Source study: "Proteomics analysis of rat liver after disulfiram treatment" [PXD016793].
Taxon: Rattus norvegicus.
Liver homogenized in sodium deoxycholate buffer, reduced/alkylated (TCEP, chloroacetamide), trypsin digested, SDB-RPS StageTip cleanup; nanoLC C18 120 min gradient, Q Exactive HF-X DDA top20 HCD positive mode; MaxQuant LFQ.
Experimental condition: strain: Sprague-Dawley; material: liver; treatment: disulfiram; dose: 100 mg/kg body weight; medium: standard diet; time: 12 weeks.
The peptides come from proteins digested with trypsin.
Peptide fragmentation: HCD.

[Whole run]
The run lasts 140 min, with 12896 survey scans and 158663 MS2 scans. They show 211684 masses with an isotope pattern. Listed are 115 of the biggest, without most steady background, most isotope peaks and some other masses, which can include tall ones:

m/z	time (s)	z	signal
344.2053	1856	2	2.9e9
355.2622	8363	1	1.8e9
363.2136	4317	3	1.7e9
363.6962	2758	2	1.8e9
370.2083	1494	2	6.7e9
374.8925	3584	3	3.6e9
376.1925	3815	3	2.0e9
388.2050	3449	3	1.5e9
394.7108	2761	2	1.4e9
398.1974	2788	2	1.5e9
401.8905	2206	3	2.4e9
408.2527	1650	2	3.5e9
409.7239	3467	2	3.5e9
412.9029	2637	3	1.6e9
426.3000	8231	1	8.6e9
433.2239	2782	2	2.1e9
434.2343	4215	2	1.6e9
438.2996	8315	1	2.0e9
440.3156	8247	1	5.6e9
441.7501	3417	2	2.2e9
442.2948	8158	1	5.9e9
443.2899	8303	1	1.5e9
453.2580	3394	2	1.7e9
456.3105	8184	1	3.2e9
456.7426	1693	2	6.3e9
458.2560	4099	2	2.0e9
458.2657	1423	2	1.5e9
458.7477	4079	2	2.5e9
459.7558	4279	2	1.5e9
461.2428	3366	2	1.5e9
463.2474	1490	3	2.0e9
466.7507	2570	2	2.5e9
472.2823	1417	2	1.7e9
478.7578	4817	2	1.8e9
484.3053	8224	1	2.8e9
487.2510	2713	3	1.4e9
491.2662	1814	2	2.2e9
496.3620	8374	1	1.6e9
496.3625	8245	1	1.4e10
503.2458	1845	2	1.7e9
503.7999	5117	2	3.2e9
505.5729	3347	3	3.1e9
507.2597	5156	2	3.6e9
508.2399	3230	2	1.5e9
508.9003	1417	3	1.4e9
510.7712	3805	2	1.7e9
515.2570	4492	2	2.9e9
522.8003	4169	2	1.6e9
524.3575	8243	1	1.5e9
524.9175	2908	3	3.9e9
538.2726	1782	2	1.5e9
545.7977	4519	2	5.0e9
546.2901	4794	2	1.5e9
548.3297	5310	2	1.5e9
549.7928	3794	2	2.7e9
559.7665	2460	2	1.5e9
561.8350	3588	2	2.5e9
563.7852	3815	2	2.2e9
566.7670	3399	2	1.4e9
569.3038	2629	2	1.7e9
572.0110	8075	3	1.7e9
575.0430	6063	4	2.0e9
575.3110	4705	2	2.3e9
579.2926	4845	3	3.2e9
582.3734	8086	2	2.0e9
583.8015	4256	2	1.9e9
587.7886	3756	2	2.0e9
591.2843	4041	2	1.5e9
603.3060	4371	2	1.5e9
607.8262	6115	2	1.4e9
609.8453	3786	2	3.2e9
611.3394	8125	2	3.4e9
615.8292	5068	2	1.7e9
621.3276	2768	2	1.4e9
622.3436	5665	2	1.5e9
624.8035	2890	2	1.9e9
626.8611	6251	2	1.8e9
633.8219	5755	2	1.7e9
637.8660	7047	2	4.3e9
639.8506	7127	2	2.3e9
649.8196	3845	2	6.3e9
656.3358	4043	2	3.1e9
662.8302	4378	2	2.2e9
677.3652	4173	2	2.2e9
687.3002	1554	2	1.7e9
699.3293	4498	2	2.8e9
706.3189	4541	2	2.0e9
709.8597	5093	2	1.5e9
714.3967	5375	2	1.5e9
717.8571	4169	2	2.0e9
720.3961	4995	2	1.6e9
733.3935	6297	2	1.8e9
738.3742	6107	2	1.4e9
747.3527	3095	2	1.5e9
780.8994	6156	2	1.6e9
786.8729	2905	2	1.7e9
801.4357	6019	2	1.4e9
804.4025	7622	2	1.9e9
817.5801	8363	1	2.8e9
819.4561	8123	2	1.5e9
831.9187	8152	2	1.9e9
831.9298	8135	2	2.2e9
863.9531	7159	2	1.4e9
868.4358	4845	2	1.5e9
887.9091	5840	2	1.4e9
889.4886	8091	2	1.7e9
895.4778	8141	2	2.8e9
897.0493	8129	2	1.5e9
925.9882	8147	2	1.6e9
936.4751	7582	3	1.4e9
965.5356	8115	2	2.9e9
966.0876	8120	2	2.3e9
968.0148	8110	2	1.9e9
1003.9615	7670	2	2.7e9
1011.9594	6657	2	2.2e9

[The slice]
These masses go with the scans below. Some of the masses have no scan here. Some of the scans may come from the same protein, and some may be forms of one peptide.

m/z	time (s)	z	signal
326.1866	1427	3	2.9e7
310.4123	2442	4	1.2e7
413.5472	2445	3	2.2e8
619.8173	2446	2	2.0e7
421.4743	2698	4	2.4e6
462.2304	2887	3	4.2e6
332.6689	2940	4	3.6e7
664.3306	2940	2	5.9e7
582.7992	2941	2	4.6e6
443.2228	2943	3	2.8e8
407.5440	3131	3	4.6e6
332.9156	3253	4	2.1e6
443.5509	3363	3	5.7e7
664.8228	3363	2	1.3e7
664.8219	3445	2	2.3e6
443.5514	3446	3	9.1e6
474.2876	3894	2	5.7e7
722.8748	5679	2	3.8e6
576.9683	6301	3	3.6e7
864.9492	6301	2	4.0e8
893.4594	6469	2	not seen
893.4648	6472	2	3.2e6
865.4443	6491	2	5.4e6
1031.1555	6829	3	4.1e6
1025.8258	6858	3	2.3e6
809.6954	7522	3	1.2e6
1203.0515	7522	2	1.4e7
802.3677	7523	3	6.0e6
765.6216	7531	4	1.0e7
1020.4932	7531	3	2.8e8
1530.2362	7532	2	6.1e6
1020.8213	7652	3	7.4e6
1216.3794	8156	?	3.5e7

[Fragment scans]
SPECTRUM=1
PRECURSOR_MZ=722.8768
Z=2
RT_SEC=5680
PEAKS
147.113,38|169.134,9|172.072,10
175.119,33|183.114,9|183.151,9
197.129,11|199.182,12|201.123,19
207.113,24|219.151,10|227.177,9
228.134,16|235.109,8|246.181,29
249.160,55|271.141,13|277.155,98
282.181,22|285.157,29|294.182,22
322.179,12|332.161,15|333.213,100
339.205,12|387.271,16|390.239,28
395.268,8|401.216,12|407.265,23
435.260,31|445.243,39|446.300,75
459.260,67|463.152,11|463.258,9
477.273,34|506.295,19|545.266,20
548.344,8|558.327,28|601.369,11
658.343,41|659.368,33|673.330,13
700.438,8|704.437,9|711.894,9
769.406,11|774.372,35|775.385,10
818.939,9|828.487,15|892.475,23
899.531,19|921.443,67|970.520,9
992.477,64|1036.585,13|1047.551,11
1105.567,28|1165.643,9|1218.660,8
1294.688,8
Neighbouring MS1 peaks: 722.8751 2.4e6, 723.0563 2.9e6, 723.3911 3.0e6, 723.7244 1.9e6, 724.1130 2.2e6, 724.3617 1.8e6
Putative peptide: EPILAFTQGSPER (confidence 99%)
Protein: Delta-1-pyrroline-5-carboxylate dehydrogenase, mitochondrial (Aldh4a1, P0C2X9)
Ions assigned: {"175.119": "y1", "322.179": "b3-H2O", "395.268": "internal PILA", "401.216": "y3", "435.260": "b4-H2O", "506.295": "b5-H2O", "545.266": "y5", "658.343": "y12 2+", "673.330": "y6", "774.372": "y7", "921.443": "y8", "992.477": "y9", "1105.567": "y10", "1218.660": "y11"}

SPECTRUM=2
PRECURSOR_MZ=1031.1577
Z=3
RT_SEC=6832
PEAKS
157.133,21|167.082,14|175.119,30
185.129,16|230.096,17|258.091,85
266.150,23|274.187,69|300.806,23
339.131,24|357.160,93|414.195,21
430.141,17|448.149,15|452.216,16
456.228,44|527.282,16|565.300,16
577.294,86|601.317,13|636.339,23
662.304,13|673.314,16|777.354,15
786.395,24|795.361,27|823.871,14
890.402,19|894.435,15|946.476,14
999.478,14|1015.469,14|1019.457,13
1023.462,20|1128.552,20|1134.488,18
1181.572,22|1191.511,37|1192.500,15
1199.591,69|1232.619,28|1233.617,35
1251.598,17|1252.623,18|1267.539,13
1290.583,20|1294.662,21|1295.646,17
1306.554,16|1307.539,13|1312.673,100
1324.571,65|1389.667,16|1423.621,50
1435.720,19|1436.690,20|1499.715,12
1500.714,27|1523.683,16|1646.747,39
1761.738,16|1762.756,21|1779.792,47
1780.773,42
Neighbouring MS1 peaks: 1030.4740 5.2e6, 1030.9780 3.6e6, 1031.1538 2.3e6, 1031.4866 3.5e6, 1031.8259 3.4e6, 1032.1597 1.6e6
Putative peptide: ALNDLKDQTEAIPC[Carbamidomethyl]VVGDEEVW[Dioxidation]TSDVR (confidence 90%)
Protein: Delta-1-pyrroline-5-carboxylate dehydrogenase, mitochondrial (Aldh4a1, P0C2X9)
Ions assigned: {"157.133": "a2", "175.119": "y1", "185.129": "b2", "230.096": "internal PC[Carbamidomethyl]-CO", "258.091": "internal PC[Carbamidomethyl]", "274.187": "y2", "357.160": "internal PC[Carbamidomethyl]V", "414.195": "b4", "456.228": "internal PC[Carbamidomethyl]VV", "527.282": "b5", "577.294": "y5", "777.354": "y6-H2O", "795.361": "y6", "890.402": "y15 2+", "894.435": "y7", "1023.462": "y8", "1128.552": "b10", "1134.488": "y9-H2O", "1181.572": "b11-H2O", "1199.591": "b11", "1267.539": "y10", "1294.662": "b12-H2O", "1295.646": "b12-NH3", "1306.554": "y11-H2O", "1307.539": "y11-NH3", "1312.673": "b12", "1324.571": "y11", "1423.621": "y12", "1762.756": "y15-NH3", "1779.792": "y15"}

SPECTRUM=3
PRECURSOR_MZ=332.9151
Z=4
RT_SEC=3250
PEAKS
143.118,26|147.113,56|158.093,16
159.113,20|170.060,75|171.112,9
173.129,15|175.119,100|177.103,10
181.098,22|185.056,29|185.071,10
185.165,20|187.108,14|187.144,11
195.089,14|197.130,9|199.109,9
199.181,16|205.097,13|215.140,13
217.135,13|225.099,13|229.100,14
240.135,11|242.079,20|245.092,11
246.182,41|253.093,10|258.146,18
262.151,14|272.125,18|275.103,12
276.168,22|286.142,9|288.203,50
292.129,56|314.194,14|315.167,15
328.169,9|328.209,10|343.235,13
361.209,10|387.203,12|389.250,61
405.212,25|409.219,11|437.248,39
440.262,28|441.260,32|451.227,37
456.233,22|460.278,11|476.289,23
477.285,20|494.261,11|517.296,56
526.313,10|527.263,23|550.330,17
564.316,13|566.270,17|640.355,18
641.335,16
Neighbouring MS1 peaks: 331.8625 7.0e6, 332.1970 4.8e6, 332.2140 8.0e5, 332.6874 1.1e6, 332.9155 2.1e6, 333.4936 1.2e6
Putative peptide: no peptide assigned

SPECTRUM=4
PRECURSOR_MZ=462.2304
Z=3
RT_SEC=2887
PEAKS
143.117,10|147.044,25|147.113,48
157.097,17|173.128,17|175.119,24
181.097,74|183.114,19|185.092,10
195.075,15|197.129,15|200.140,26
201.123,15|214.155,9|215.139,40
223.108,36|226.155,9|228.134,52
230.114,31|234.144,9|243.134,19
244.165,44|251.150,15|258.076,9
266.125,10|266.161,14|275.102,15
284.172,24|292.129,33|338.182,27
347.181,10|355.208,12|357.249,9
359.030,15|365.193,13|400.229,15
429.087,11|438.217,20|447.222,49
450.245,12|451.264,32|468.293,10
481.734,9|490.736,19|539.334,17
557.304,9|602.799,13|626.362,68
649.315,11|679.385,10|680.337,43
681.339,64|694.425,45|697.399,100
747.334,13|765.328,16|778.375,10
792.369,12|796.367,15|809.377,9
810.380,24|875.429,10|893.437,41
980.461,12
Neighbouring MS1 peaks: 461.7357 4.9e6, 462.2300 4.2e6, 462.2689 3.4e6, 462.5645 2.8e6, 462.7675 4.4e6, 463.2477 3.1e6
Putative peptide: YQLSPFNH[Carbamidomethyl]GHK (confidence 70%); alternatively another sequence or form (confidence 30%)
Protein: Delta-1-pyrroline-5-carboxylate dehydrogenase, mitochondrial (Aldh4a1, P0C2X9), if the peptide is right
Ions assigned: {"147.113": "y1", "266.161": "y2-H2O", "275.102": "b2-NH3", "284.172": "y2", "292.129": "b2", "447.222": "y7 2+", "481.734": "y8-H2O 2+", "490.736": "y8 2+", "602.799": "y10-NH3 2+", "649.315": "y5", "893.437": "y7", "980.461": "y8"}

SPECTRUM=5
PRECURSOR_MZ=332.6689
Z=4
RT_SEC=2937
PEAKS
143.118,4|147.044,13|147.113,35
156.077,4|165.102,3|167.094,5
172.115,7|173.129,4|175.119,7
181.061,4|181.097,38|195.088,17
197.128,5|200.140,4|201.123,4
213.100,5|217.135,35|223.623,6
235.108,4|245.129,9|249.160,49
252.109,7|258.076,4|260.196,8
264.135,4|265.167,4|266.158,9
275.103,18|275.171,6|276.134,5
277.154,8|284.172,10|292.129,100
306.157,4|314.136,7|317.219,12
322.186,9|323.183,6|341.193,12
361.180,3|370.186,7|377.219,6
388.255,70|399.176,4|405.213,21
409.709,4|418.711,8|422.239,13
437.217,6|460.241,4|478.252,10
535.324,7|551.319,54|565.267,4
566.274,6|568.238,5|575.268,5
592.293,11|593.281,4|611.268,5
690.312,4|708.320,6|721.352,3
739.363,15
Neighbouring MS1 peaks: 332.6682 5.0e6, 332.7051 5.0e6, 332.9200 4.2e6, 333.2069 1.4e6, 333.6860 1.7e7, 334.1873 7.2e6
Putative peptide: YQLSPFNHGHK (confidence 99%)
Protein: Delta-1-pyrroline-5-carboxylate dehydrogenase, mitochondrial (Aldh4a1, P0C2X9)
Ions assigned: {"147.113": "y1", "264.135": "a2", "275.103": "b2-NH3", "284.172": "y2", "292.129": "b2", "323.183": "y3-H2O", "341.193": "y3", "370.186": "y6 2+", "377.219": "a3", "399.176": "internal FNH", "405.213": "b3", "418.711": "y7 2+", "460.241": "y4-H2O", "478.252": "y4", "575.268": "y5-NH3", "592.293": "y5", "690.312": "internal PFNHGH", "739.363": "y6"}

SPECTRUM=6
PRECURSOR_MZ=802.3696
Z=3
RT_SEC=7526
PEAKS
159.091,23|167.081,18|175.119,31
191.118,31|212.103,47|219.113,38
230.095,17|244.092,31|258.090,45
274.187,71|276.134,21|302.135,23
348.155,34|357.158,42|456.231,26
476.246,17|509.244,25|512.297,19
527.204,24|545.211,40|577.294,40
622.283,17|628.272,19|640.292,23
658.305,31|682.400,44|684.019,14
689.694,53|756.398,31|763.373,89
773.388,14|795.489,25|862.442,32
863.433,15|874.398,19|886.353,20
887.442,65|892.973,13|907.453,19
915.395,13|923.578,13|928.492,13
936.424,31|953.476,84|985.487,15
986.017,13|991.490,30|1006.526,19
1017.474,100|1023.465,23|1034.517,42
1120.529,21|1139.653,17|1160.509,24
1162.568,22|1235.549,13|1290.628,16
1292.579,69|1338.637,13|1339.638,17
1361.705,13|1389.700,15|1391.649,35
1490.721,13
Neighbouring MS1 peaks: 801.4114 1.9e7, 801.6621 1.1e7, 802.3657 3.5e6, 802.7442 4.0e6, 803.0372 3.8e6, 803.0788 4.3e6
Compared with scan 2, this peptide measures about 686.36 Da lighter. The peaks in common include that scan's y1, y2 and y5.
Putative peptide: DQTEAIPC[Carbamidomethyl]VVGDEEVWTSDVR (confidence 99%)
Protein: Delta-1-pyrroline-5-carboxylate dehydrogenase, mitochondrial (Aldh4a1, P0C2X9)
Ions assigned: {"159.091": "immonium W", "175.119": "y1", "244.092": "b2", "274.187": "y2", "302.135": "internal TEA", "357.158": "internal PC[Carbamidomethyl]V", "456.231": "internal PC[Carbamidomethyl]VV", "476.246": "y4", "527.204": "b5-H2O", "577.294": "y5", "628.272": "internal PC[Carbamidomethyl]VVGD", "640.292": "b6-H2O", "658.305": "b6", "763.373": "y6", "862.442": "y7", "874.398": "y15 2+", "915.395": "b8", "991.490": "y8", "1120.529": "y9", "1235.549": "y10", "1292.579": "y11", "1391.649": "y12", "1490.721": "y13"}

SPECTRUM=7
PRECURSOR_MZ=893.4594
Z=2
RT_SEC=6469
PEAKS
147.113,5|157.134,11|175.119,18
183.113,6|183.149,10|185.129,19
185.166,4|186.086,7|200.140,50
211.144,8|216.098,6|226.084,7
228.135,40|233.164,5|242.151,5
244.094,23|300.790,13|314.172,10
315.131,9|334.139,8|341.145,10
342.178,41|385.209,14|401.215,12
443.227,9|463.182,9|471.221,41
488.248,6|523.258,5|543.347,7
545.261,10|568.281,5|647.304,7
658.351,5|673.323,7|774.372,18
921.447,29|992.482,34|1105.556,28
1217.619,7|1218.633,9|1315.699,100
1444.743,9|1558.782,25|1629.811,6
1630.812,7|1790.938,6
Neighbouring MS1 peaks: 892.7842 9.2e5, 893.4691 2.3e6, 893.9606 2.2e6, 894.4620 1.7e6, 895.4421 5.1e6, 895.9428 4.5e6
Against scan 1, the neutral mass is about 341.17 Da heavier. Recurring here: scan 1's y5, y6, y7, y8, y9, y10, y11 and y12 2+.
Putative peptide: [Carbamidomethyl]-VANEPILAFTQGSPER (confidence 90%)
Protein: Delta-1-pyrroline-5-carboxylate dehydrogenase, mitochondrial (Aldh4a1, P0C2X9)
Ions assigned: {"157.134": "internal LA-CO", "175.119": "y1", "183.149": "internal PI-CO", "185.129": "internal LA", "186.086": "internal AN", "200.140": "a2", "211.144": "internal PI", "216.098": "internal NE-CO", "226.084": "internal NE-H2O", "228.135": "b2", "244.094": "internal NE", "315.131": "internal ANE", "341.145": "internal NEP", "342.178": "b3", "401.215": "y3", "443.227": "a4", "471.221": "b4", "488.248": "y4", "545.261": "y5", "568.281": "b5", "658.351": "y12 2+", "673.323": "y6", "774.372": "y7", "921.447": "y8", "992.482": "y9", "1105.556": "y10", "1218.633": "y11", "1315.699": "y12", "1444.743": "y13", "1558.782": "y14", "1629.811": "y15", "1630.812": "y15 13C"}

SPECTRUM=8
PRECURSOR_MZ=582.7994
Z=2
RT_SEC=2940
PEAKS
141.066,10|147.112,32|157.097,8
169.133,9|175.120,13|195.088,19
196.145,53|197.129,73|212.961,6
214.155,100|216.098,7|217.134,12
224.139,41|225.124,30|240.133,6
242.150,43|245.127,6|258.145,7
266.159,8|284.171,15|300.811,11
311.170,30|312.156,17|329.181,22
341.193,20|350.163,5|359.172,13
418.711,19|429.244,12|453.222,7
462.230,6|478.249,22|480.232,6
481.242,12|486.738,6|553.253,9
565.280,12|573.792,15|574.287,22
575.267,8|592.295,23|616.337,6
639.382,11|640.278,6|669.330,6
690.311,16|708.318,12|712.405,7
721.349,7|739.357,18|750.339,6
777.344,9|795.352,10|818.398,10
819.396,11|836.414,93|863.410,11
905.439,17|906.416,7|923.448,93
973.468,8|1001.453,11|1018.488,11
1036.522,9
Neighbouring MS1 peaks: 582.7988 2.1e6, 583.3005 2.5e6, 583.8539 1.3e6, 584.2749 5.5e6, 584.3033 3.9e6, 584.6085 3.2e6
Relative to scan 5, the neutral mass is about 163.06 Da lighter. The two peak together, so the shorter may have broken off the longer in the ion source. Recurring here: that scan's y1, y2, y3, y4, y5, y6 and y7 2+. Moved by the same mass: scan 5's b3 to 242.150 (b2 here).
Putative peptide: QLSPFNHGHK (confidence 99%)
Protein: Delta-1-pyrroline-5-carboxylate dehydrogenase, mitochondrial (Aldh4a1, P0C2X9)
Ions assigned: {"147.112": "y1", "195.088": "internal HG", "214.155": "a2", "217.134": "internal PF-CO", "224.139": "b2-H2O", "225.124": "b2-NH3", "242.150": "b2", "245.127": "internal PF", "266.159": "y2-H2O", "284.171": "y2", "311.170": "b3-H2O", "312.156": "b3-NH3", "329.181": "b3", "341.193": "y3", "359.172": "internal PFN", "418.711": "y7 2+", "453.222": "y8-H2O 2+", "462.230": "y8 2+", "478.249": "y4", "553.253": "internal PFNHG", "573.792": "precursor-H2O 2+", "574.287": "precursor-NH3 2+", "575.267": "y5-NH3", "592.295": "y5", "669.330": "b6-H2O", "690.311": "internal PFNHGH", "739.357": "y6", "819.396": "y7-NH3", "836.414": "y7", "863.410": "b8-H2O", "905.439": "y8-H2O", "906.416": "y8-NH3", "923.448": "y8", "1001.453": "b9-NH3", "1018.488": "b9", "1036.522": "y9"}

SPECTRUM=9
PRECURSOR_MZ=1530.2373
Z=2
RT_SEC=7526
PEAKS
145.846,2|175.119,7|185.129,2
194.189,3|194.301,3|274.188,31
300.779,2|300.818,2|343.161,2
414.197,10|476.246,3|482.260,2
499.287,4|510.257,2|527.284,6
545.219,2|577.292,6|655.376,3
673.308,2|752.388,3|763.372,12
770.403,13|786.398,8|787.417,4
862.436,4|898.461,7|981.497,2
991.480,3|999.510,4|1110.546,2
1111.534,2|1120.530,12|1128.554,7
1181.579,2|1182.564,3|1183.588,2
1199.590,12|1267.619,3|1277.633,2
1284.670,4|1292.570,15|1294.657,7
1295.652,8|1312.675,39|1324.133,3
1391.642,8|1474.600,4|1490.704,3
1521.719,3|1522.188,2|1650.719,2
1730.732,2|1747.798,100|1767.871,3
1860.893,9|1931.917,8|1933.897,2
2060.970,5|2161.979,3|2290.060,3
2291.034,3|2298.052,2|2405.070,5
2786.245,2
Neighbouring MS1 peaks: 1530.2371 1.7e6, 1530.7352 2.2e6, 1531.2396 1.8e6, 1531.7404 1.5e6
Compared with scan 2, the neutral mass is about 31.99 Da lighter. Recurring here: that scan's b4, b5, b10, b11, b12, y1, y2 and y5. Moved by the same mass: scan 2's y6 to 763.372, y7 to 862.436, y8 to 991.480, y11 to 1292.570, y12 to 1391.642.
Putative peptide: ALNDLKDQTEAIPC[Carbamidomethyl]VVGDEEVWTSDVR (confidence 99%)
Protein: Delta-1-pyrroline-5-carboxylate dehydrogenase, mitochondrial (Aldh4a1, P0C2X9)
Ions assigned: {"175.119": "y1", "185.129": "b2", "274.188": "y2", "343.161": "internal LND", "414.197": "b4", "476.246": "y4", "499.287": "a5", "510.257": "b5-NH3", "527.284": "b5", "577.292": "y5", "655.376": "b6", "752.388": "b7-H2O", "763.372": "y6", "770.403": "b7", "862.436": "y7", "898.461": "b8", "981.497": "b9-H2O", "991.480": "y8", "999.510": "b9", "1110.546": "b10-H2O", "1111.534": "b10-NH3", "1120.530": "y9", "1128.554": "b10", "1181.579": "b11-H2O", "1182.564": "b11-NH3", "1199.590": "b11", "1284.670": "a12", "1292.570": "y11", "1294.657": "b12-H2O", "1295.652": "b12-NH3", "1312.675": "b12", "1391.642": "y12", "1490.704": "y13", "1521.719": "precursor-NH3 2+", "1650.719": "y14", "1747.798": "y15", "1767.871": "b16", "1860.893": "y16", "1931.917": "y17", "2060.970": "y18", "2161.979": "y19", "2290.060": "y20", "2405.070": "y21", "2786.245": "b25"}

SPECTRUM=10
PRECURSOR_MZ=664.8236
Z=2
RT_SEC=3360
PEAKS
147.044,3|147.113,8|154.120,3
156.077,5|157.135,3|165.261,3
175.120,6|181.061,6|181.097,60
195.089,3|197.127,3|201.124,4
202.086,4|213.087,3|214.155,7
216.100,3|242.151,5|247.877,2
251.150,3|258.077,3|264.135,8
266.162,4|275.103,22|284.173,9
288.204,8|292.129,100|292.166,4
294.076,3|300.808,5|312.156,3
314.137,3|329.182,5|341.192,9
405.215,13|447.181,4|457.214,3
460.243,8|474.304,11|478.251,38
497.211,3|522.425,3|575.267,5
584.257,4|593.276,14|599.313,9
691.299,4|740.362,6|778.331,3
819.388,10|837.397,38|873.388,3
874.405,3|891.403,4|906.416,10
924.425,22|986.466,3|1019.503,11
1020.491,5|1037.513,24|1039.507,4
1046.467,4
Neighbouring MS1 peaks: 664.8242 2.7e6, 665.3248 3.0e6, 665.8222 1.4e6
Relative to scan 5, this peptide measures about 0.99 Da heavier. Shared peaks include scan 5's b2, b3, y1, y2, y3 and y4. Moved by the same mass: scan 5's y5 to 593.276.
Putative peptide: YQLSPFN[Deamidated]HGHK (confidence 99%)
Protein: Delta-1-pyrroline-5-carboxylate dehydrogenase, mitochondrial (Aldh4a1, P0C2X9)
Ions assigned: {"147.113": "y1", "195.089": "internal HG", "201.124": "internal LS", "214.155": "internal QL-CO", "242.151": "internal QL", "264.135": "a2", "266.162": "y2-H2O", "275.103": "b2-NH3", "284.173": "y2", "292.129": "b2", "329.182": "internal QLS", "341.192": "y3", "405.215": "b3", "460.243": "y4-H2O", "478.251": "y4", "497.211": "internal PFN[Deamidated]H", "593.276": "y5", "837.397": "y7", "906.416": "y8-H2O", "924.425": "y8", "1019.503": "y9-H2O", "1020.491": "y9-NH3", "1037.513": "y9"}

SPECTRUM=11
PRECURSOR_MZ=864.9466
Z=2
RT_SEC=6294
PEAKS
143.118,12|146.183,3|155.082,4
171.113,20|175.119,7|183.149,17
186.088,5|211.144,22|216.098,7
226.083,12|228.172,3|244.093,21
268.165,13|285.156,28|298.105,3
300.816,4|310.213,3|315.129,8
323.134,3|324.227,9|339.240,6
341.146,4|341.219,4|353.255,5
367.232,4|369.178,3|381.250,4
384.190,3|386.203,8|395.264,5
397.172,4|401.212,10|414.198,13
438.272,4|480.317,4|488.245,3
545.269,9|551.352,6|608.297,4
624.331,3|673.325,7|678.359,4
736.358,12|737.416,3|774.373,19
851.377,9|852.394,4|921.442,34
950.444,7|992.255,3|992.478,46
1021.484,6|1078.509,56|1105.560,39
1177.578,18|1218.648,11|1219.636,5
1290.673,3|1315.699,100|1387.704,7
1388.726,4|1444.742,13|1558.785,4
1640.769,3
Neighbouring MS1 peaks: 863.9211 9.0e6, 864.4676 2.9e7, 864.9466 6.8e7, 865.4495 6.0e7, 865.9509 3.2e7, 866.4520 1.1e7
Compared with scan 7, the neutral mass is about 57.03 Da lighter. Recurring here: that scan's y7, y8, y9, y10, y11, y12, y13 and y14. Shifted by that mass: that scan's b2 to 171.113, b3 to 285.156, b4 to 414.198.
Putative peptide: VANEPILAFTQGSPER (confidence 99%)
Protein: Delta-1-pyrroline-5-carboxylate dehydrogenase, mitochondrial (Aldh4a1, P0C2X9)
Ions assigned: {"143.118": "a2", "171.113": "b2", "175.119": "y1", "183.149": "internal PI-CO", "186.088": "internal AN", "211.144": "internal PI", "216.098": "internal NE-CO", "226.083": "internal NE-H2O", "244.093": "internal NE", "285.156": "b3", "315.129": "internal ANE", "323.134": "internal NEP-H2O", "324.227": "internal PIL", "341.146": "internal NEP", "384.190": "y3-NH3", "386.203": "a4", "395.264": "internal PILA", "397.172": "b4-NH3", "401.212": "y3", "414.198": "b4", "488.245": "y4", "545.269": "y5", "624.331": "b6", "673.325": "y6", "737.416": "b7", "774.373": "y7", "921.442": "y8", "992.478": "y9", "1105.560": "y10", "1218.648": "y11", "1315.699": "y12", "1444.742": "y13", "1558.785": "y14"}
Apparently also in the isolation window: AVLGPLVGAVDQGTSSTR, charge 2, m/z 864.47; its peaks: b4 341.219, b5 438.272, b6 551.352, y6 608.297, y7 736.358, y10 1021.484, y11 1078.509, y12 1177.578

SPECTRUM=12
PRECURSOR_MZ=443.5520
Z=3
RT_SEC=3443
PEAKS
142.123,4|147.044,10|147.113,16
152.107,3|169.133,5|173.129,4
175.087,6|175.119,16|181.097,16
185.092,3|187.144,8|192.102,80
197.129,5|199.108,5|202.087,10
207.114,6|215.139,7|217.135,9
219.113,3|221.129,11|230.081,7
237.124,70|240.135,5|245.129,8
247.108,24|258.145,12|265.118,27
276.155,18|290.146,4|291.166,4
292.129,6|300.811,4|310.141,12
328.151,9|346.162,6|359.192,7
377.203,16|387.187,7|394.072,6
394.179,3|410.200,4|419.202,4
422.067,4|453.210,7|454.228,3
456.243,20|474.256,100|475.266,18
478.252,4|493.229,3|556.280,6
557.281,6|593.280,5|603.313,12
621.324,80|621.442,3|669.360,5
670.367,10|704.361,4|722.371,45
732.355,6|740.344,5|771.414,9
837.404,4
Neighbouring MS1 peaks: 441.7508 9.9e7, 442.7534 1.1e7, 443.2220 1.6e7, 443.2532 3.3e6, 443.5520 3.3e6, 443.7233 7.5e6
Same neutral mass as scan 10, at another charge. The peaks in common include scan 10's b2, y1, y4, y5 and y7.
Putative peptide: YQLSPFN[Deamidated]HGHK (confidence 70%); alternatively another sequence or form (confidence 30%)
Protein: Delta-1-pyrroline-5-carboxylate dehydrogenase, mitochondrial (Aldh4a1, P0C2X9), if the peptide is right
Ions assigned: {"147.113": "y1", "292.129": "b2", "419.202": "y7 2+", "478.252": "y4", "593.280": "y5", "740.344": "y6", "837.404": "y7"}

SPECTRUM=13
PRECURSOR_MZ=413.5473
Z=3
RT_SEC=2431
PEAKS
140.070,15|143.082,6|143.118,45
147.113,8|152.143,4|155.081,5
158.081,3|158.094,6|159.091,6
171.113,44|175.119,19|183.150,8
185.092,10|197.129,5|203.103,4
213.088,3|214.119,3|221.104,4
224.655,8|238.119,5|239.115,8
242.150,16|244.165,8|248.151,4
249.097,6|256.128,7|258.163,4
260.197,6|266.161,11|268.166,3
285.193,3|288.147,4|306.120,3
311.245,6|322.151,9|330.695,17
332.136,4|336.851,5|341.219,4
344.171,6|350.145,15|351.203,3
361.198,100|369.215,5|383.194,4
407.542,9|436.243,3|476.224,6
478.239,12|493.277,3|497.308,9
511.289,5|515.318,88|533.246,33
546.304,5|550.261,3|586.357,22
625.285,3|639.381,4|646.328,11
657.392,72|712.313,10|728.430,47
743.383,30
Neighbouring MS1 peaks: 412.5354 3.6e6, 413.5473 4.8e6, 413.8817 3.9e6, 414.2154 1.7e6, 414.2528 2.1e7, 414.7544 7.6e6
Putative peptide: ETHKPLGDWR (confidence 99%)
Protein: a variant or close relative of Delta-1-pyrroline-5-carboxylate dehydrogenase, mitochondrial (Aldh4a1, P0C2X9)
Ions assigned: {"158.094": "y1-NH3", "159.091": "immonium W", "175.119": "y1", "203.103": "a2", "213.088": "b2-H2O", "268.166": "internal PLG", "288.147": "b5-H2O 2+", "336.851": "y8 3+", "344.171": "y2-NH3", "350.145": "b3-H2O", "361.198": "y2", "383.194": "internal PLGD", "407.542": "precursor-H2O 3+", "436.243": "y7 2+", "476.224": "y3", "478.239": "b4-H2O", "533.246": "y4", "646.328": "y5", "743.383": "y6"}
Apparently also in the isolation window: VAAAPGTLK, charge 2, m/z 414.25; its peaks: y1 147.113, b2 171.113, b3 242.150, y2 260.197, y5 515.318, y6 586.357, y7 657.392, y8 728.430

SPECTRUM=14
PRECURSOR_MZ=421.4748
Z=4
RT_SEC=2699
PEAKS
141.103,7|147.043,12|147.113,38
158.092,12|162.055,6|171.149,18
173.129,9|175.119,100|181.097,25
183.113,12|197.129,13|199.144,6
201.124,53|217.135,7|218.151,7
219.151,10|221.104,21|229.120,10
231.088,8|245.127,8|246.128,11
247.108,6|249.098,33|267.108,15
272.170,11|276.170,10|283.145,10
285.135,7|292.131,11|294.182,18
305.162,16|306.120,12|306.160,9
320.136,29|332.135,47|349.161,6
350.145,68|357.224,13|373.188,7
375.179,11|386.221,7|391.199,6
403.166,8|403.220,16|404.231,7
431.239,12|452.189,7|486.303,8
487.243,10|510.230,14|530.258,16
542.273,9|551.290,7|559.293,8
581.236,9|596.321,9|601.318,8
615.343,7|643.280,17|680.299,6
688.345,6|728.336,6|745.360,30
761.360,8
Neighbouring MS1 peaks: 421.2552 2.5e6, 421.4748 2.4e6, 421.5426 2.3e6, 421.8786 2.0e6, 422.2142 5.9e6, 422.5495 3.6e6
Putative peptide: no confident match

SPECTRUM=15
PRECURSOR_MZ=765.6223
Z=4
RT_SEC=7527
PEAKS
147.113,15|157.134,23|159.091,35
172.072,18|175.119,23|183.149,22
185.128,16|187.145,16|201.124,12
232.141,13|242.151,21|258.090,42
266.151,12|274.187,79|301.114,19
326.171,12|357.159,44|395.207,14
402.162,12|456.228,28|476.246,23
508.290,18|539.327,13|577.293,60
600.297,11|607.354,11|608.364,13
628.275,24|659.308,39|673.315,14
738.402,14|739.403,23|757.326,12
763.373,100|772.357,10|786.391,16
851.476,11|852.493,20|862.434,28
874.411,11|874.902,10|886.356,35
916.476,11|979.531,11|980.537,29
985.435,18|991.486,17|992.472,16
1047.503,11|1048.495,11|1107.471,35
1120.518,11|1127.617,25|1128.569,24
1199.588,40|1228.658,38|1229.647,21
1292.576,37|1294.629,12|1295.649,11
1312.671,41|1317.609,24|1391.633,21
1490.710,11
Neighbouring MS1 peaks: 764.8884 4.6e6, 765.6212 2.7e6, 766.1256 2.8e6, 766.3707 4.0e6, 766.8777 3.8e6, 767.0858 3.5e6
The same neutral mass as scan 9, at another charge and at about the same time. Shared peaks include that scan's y5, y6, y7, y8, y9, y11, y12 and y13.
Putative peptide: ALNDLKDQTEAIPC[Carbamidomethyl]VVGDEEVWTSDVR (confidence 99%)
Protein: Delta-1-pyrroline-5-carboxylate dehydrogenase, mitochondrial (Aldh4a1, P0C2X9)
Ions assigned: {"157.134": "a2", "159.091": "immonium W", "175.119": "y1", "185.128": "b2", "258.090": "internal PC[Carbamidomethyl]", "274.187": "y2", "357.159": "internal PC[Carbamidomethyl]V", "456.228": "internal PC[Carbamidomethyl]VV", "476.246": "y4", "577.293": "y5", "600.297": "b11 2+", "628.275": "internal PC[Carbamidomethyl]VVGD", "763.373": "y6", "862.434": "y7", "991.486": "y8", "1120.518": "y9", "1199.588": "b11", "1292.576": "y11", "1295.649": "b12-NH3", "1312.671": "b12", "1391.633": "y12", "1490.710": "y13"}
Apparently also in the isolation window: NGETFQLMVLYGR, charge 2, m/z 764.38; its peaks: b2 172.072, y2 232.141, b3 301.114, b4 402.162, y4 508.290, y5 607.354, y7 851.476

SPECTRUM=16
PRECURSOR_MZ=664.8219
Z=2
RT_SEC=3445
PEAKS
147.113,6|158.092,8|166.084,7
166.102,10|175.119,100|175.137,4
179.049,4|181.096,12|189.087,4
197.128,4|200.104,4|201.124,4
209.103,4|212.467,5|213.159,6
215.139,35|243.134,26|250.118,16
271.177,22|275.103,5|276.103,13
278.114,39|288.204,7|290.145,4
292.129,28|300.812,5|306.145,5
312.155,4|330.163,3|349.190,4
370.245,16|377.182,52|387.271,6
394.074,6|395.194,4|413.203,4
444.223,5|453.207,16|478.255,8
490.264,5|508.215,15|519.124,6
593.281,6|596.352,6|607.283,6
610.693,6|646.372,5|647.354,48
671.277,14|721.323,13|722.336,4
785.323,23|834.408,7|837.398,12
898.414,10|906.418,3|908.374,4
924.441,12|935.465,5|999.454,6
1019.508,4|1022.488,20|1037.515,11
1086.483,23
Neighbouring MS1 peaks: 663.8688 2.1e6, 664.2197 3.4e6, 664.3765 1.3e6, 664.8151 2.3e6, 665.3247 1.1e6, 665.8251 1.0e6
The same precursor as scan 10. Recurring here: that scan's b2, y1, y4, y5, y7, y8 and y9.
Putative peptide: YQLSPFN[Deamidated]HGHK (confidence 85%); alternatively another sequence or form (confidence 15%)
Protein: Delta-1-pyrroline-5-carboxylate dehydrogenase, mitochondrial (Aldh4a1, P0C2X9)
Ions assigned: {"147.113": "y1", "275.103": "b2-NH3", "292.129": "b2", "478.255": "y4", "593.281": "y5", "837.398": "y7", "906.418": "y8-H2O", "924.441": "y8", "1019.508": "y9-H2O", "1037.515": "y9"}

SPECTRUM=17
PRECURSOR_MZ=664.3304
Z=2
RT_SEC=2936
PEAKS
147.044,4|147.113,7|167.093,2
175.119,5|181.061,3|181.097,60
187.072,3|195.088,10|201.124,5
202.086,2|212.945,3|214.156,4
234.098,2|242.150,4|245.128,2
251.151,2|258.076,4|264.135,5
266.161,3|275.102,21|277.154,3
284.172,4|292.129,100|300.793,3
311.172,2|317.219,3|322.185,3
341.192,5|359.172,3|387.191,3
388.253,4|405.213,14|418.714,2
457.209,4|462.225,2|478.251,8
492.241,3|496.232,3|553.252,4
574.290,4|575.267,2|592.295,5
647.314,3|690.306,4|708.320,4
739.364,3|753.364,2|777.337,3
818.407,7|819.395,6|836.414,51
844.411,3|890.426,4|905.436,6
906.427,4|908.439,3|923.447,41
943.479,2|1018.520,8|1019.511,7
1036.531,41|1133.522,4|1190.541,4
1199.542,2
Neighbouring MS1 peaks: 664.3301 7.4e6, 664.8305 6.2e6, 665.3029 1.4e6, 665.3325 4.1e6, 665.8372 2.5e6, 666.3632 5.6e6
Same neutral mass as scan 5, in a different charge state and at about the same time. Recurring here: scan 5's b3, y1, y2, y3, y4, y5, y6 and y7 2+.
Putative peptide: YQLSPFNHGHK (confidence 99%)
Protein: Delta-1-pyrroline-5-carboxylate dehydrogenase, mitochondrial (Aldh4a1, P0C2X9)
Ions assigned: {"147.113": "y1", "167.093": "internal HG-CO", "195.088": "internal HG", "201.124": "internal LS", "214.156": "internal QL-CO", "242.150": "internal QL", "245.128": "internal PF", "264.135": "a2", "266.161": "y2-H2O", "275.102": "b2-NH3", "284.172": "y2", "292.129": "b2", "341.192": "y3", "359.172": "internal PFN", "405.213": "b3", "418.714": "y7 2+", "462.225": "y8 2+", "478.251": "y4", "492.241": "b4", "496.232": "internal PFNH", "553.252": "internal PFNHG", "574.290": "y10-NH3 2+", "575.267": "y5-NH3", "592.295": "y5", "690.306": "internal PFNHGH", "739.364": "y6", "819.395": "y7-NH3", "836.414": "y7", "905.436": "y8-H2O", "906.427": "y8-NH3", "923.447": "y8", "1018.520": "y9-H2O", "1019.511": "y9-NH3", "1036.531": "y9"}

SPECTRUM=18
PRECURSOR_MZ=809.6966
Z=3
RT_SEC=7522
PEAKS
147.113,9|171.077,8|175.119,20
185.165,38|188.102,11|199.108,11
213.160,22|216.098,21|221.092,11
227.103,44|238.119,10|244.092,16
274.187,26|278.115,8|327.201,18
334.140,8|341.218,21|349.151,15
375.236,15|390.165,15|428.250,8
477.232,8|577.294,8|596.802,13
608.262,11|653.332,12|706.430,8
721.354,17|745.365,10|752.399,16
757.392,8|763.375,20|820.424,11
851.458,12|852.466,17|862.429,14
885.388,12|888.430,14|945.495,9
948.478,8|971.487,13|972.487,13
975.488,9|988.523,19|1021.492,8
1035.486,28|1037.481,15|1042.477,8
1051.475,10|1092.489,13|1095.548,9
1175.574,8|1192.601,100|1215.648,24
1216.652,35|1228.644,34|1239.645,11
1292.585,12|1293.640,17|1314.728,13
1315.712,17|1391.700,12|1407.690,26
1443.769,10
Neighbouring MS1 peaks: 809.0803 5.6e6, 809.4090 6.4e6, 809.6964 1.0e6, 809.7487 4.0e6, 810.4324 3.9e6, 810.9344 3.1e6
Putative peptide: DQTEAIPC[Carbamidomethyl]VVGDEEVWTSDVR, carrying a sodium ion in place of a proton (+21.982 Da) at an undetermined site (confidence 40%); alternatively another sequence or form (confidence 60%)
Protein: Delta-1-pyrroline-5-carboxylate dehydrogenase, mitochondrial (Aldh4a1, P0C2X9), if the peptide is right
Ions assigned: {"175.119": "y1", "216.098": "a2", "244.092": "b2", "274.187": "y2", "577.294": "y5", "745.365": "y6-H2O", "763.375": "y6", "885.388": "y15 2+", "1092.489": "y19 2+"}

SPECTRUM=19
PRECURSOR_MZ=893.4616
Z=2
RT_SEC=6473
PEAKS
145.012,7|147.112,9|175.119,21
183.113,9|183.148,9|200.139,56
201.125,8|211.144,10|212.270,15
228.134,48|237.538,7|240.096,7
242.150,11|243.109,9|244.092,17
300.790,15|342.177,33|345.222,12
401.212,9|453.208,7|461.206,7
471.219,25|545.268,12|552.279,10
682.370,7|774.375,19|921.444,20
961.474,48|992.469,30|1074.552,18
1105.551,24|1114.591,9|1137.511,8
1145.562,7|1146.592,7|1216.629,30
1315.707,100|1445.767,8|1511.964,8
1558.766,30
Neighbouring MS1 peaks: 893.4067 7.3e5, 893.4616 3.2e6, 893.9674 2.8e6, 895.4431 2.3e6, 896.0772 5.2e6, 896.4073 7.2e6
Same precursor as scan 7 and at about the same time. The peaks in common include scan 7's y3, y5, y7, y8, y9, y10, y12 and y14.
Putative peptide: [Carbamidomethyl]-VANEPILAFTQGSPER (confidence 65%); alternatively another sequence or form (confidence 35%)
Protein: Delta-1-pyrroline-5-carboxylate dehydrogenase, mitochondrial (Aldh4a1, P0C2X9), if the peptide is right
Ions assigned: {"175.119": "y1", "183.148": "internal PI-CO", "200.139": "a2", "211.144": "internal PI", "228.134": "b2", "244.092": "internal NE", "342.177": "b3", "401.212": "y3", "453.208": "b4-H2O", "471.219": "b4", "545.268": "y5", "774.375": "y7", "921.444": "y8", "992.469": "y9", "1105.551": "y10", "1315.707": "y12", "1558.766": "y14"}

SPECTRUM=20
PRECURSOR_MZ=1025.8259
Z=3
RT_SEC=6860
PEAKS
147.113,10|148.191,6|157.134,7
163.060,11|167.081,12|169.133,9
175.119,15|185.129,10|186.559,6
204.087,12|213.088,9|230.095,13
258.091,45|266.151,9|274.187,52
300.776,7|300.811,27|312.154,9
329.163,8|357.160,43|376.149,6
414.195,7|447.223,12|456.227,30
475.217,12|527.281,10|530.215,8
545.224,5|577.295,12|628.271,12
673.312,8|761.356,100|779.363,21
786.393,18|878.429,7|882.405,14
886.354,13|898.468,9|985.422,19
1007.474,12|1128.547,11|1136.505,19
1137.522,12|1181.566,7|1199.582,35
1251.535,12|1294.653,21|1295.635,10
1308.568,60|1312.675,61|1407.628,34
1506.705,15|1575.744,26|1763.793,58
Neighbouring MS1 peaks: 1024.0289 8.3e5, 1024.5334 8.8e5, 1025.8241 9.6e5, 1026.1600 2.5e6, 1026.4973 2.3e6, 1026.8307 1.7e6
Against scan 15, this peptide measures about 16.00 Da heavier. Shared peaks include scan 15's b2, b11, b12, y1, y2 and y5. Moved by the same mass: scan 15's y6 to 779.363, y7 to 878.429, y8 to 1007.474, y9 to 1136.505, y11 to 1308.568.
Putative peptide: ALNDLKDQTEAIPC[Carbamidomethyl]VVGDEEVW[Oxidation]TSDVR (confidence 90%)
Protein: Delta-1-pyrroline-5-carboxylate dehydrogenase, mitochondrial (Aldh4a1, P0C2X9)
Ions assigned: {"157.134": "a2", "175.119": "y1", "185.129": "b2", "230.095": "internal PC[Carbamidomethyl]-CO", "258.091": "internal PC[Carbamidomethyl]", "274.187": "y2", "357.160": "internal PC[Carbamidomethyl]V", "414.195": "b4", "456.227": "internal PC[Carbamidomethyl]VV", "527.281": "b5", "577.295": "y5", "628.271": "internal PC[Carbamidomethyl]VVGD", "761.356": "y6-H2O", "779.363": "y6", "878.429": "y7", "882.405": "y15 2+", "898.468": "b8", "1007.474": "y8", "1128.547": "b10", "1136.505": "y9", "1181.566": "b11-H2O", "1199.582": "b11", "1251.535": "y10", "1294.653": "b12-H2O", "1295.635": "b12-NH3", "1308.568": "y11", "1312.675": "b12", "1407.628": "y12", "1506.705": "y13", "1763.793": "y15"}

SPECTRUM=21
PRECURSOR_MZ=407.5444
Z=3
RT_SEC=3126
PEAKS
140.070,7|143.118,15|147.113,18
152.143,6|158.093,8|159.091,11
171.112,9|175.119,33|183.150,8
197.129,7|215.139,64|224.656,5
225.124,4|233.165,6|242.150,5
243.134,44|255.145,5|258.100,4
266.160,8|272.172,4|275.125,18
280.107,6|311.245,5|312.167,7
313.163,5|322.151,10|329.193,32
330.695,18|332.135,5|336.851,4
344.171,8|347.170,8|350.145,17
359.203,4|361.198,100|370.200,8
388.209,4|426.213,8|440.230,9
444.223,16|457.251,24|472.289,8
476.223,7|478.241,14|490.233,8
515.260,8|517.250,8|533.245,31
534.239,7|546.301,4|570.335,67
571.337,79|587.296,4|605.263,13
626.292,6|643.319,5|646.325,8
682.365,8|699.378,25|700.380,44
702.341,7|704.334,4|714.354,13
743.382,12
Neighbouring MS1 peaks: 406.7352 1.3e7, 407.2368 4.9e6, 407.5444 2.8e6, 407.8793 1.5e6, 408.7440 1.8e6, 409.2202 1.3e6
Compared with scan 13, the neutral mass is about 18.01 Da lighter. The peaks in common include that scan's y1, y2, y3, y4, y5, y6 and y8 3+.
Putative peptide: ET[Dehydrated]HKPLGDWR (confidence 55%); alternatively E[Dehydrated]THKPLGDWR (confidence 30%)
The doubt is over which residue is modified.
Protein: a variant or close relative of Delta-1-pyrroline-5-carboxylate dehydrogenase, mitochondrial (Aldh4a1, P0C2X9)
Ions assigned for the leading candidate: {"158.093": "y1-NH3", "159.091": "immonium W", "175.119": "y1", "322.151": "a3", "332.135": "b3-H2O", "336.851": "y8 3+", "344.171": "y2-NH3", "350.145": "b3", "361.198": "y2", "476.223": "y3", "478.241": "b4", "533.245": "y4", "646.325": "y5", "743.382": "y6"}

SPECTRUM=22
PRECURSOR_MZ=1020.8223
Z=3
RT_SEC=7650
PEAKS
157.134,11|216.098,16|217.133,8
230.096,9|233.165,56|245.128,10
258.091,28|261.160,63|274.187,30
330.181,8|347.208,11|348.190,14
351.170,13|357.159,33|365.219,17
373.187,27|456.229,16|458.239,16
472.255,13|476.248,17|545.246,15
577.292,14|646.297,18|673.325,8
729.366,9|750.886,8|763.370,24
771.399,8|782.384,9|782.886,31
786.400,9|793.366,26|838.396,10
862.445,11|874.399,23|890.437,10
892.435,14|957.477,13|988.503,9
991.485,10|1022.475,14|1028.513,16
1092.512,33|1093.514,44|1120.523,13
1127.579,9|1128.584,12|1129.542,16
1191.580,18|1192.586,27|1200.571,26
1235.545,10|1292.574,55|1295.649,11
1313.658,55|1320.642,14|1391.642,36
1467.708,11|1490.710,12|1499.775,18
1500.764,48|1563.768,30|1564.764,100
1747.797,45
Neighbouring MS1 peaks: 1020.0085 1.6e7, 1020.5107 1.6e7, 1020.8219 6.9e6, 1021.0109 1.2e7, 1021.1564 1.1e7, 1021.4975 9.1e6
Compared with scan 15, the neutral mass is about 0.98 Da heavier. Shared peaks include that scan's y5, y6, y7, y8, y9, y11, y12 and y13. Moved by the same mass: scan 15's b11 to 1200.571, b12 to 1313.658.
Putative peptide: ALN[Deamidated]DLKDQTEAIPC[Carbamidomethyl]VVGDEEVWTSDVR (confidence 85%); alternatively ALNDLKDQ[Deamidated]TEAIPC[Carbamidomethyl]VVGDEEVWTSDVR (confidence 5%)
The doubt is over which residue is modified.
Protein: Delta-1-pyrroline-5-carboxylate dehydrogenase, mitochondrial (Aldh4a1, P0C2X9)
Ions assigned for the leading candidate: {"157.134": "a2", "274.187": "y2", "357.159": "internal PC[Carbamidomethyl]V", "373.187": "y6-H2O 2+", "456.229": "internal PC[Carbamidomethyl]VV", "458.239": "y4-H2O", "476.248": "y4", "577.292": "y5", "763.370": "y6", "862.445": "y7", "874.399": "y15 2+", "991.485": "y8", "1022.475": "y18-NH3 2+", "1120.523": "y9", "1129.542": "b10", "1200.571": "b11", "1235.545": "y10", "1292.574": "y11", "1295.649": "b12-H2O", "1313.658": "b12", "1391.642": "y12", "1490.710": "y13", "1747.797": "y15"}

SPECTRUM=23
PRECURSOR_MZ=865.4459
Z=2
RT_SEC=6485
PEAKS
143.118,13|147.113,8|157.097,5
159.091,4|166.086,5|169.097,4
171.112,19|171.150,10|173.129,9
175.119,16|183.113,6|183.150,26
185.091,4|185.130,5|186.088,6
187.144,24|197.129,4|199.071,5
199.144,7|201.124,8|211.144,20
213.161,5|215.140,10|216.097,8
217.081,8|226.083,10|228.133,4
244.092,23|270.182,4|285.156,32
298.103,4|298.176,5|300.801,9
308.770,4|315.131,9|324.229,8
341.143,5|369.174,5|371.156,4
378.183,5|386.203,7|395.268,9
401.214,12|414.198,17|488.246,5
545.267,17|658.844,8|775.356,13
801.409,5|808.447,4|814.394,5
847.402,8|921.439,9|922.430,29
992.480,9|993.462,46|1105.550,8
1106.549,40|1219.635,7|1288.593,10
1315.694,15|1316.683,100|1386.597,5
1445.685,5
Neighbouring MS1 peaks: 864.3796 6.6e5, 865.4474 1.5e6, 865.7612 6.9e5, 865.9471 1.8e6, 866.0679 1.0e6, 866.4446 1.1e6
Against scan 11, this peptide measures about 1.00 Da heavier. The peaks in common include scan 11's b2, b3, b4, y1, y3, y4 and y5. Moved by the same mass: that scan's y7 to 775.356, y8 to 922.430, y9 to 993.462, y10 to 1106.549, y11 to 1219.635.
Putative peptide: VANEPILAFTQ[Deamidated]GSPER (confidence 98%)
Protein: Delta-1-pyrroline-5-carboxylate dehydrogenase, mitochondrial (Aldh4a1, P0C2X9)
Ions assigned: {"143.118": "a2", "157.097": "internal SP-CO", "171.112": "b2", "175.119": "y1", "183.150": "internal PI-CO", "185.091": "internal SP", "185.130": "internal LA", "186.088": "internal AN", "211.144": "internal PI", "216.097": "internal NE-CO", "226.083": "internal NE-H2O", "244.092": "internal NE", "285.156": "b3", "315.131": "internal ANE", "324.229": "internal PIL", "341.143": "internal NEP", "371.156": "internal Q[Deamidated]GSP", "386.203": "a4", "395.268": "internal PILA", "401.214": "y3", "414.198": "b4", "488.246": "y4", "545.267": "y5", "658.844": "y12 2+", "775.356": "y7", "922.430": "y8", "993.462": "y9", "1106.549": "y10", "1219.635": "y11", "1316.683": "y12"}

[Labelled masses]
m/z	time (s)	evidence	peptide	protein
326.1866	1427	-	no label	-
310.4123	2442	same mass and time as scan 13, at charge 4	ETHKPLGDWR	a variant or close relative of Aldh4a1
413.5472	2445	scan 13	ETHKPLGDWR	a variant or close relative of Aldh4a1
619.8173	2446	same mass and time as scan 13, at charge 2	ETHKPLGDWR	a variant or close relative of Aldh4a1
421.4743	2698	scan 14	no label	-
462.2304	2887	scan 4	YQLSPFNH[Carbamidomethyl]GHK (uncertain)	Aldh4a1, if the peptide is right
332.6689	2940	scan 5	YQLSPFNHGHK	Aldh4a1
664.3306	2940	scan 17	YQLSPFNHGHK	Aldh4a1
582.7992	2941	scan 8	QLSPFNHGHK	Aldh4a1
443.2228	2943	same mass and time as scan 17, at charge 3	YQLSPFNHGHK	Aldh4a1
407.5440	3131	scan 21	ET[Dehydrated]HKPLGDWR (site uncertain)	a variant or close relative of Aldh4a1
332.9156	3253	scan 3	no label	-
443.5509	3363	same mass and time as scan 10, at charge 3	YQLSPFN[Deamidated]HGHK	Aldh4a1
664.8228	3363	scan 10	YQLSPFN[Deamidated]HGHK	Aldh4a1
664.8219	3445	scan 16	YQLSPFN[Deamidated]HGHK	Aldh4a1
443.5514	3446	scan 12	YQLSPFN[Deamidated]HGHK (uncertain)	Aldh4a1, if the peptide is right
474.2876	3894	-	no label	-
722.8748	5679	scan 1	EPILAFTQGSPER	Aldh4a1
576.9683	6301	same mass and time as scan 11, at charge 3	VANEPILAFTQGSPER	Aldh4a1
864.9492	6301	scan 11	VANEPILAFTQGSPER	Aldh4a1
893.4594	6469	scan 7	[Carbamidomethyl]-VANEPILAFTQGSPER	Aldh4a1
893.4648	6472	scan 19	[Carbamidomethyl]-VANEPILAFTQGSPER (uncertain)	Aldh4a1, if the peptide is right
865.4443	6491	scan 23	VANEPILAFTQ[Deamidated]GSPER	Aldh4a1
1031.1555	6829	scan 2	ALNDLKDQTEAIPC[Carbamidomethyl]VVGDEEVW[Dioxidation]TSDVR	Aldh4a1
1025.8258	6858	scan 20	ALNDLKDQTEAIPC[Carbamidomethyl]VVGDEEVW[Oxidation]TSDVR	Aldh4a1
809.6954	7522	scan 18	DQTEAIPC[Carbamidomethyl]VVGDEEVWTSDVR + a sodium ion in place of a proton (+21.982 Da) (site open) (only a guess)	Aldh4a1, if the peptide is right
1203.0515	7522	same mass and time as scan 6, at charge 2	DQTEAIPC[Carbamidomethyl]VVGDEEVWTSDVR	Aldh4a1
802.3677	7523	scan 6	DQTEAIPC[Carbamidomethyl]VVGDEEVWTSDVR	Aldh4a1
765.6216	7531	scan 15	ALNDLKDQTEAIPC[Carbamidomethyl]VVGDEEVWTSDVR	Aldh4a1
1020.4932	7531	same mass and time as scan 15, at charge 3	ALNDLKDQTEAIPC[Carbamidomethyl]VVGDEEVWTSDVR	Aldh4a1
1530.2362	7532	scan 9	ALNDLKDQTEAIPC[Carbamidomethyl]VVGDEEVWTSDVR	Aldh4a1
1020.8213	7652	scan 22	ALN[Deamidated]DLKDQTEAIPC[Carbamidomethyl]VVGDEEVWTSDVR (site uncertain)	Aldh4a1
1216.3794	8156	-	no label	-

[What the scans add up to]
- Scans 1, 2, 5, 6, 7, 8, 9, 10, 11, 13, 15, 16, 17, 20, 21, 22 and 23: 7 peptides of Delta-1-pyrroline-5-carboxylate dehydrogenase, mitochondrial (Aldh4a1, P0C2X9) or of its close relatives. Scans 4, 12, 18 and 19 may belong here too.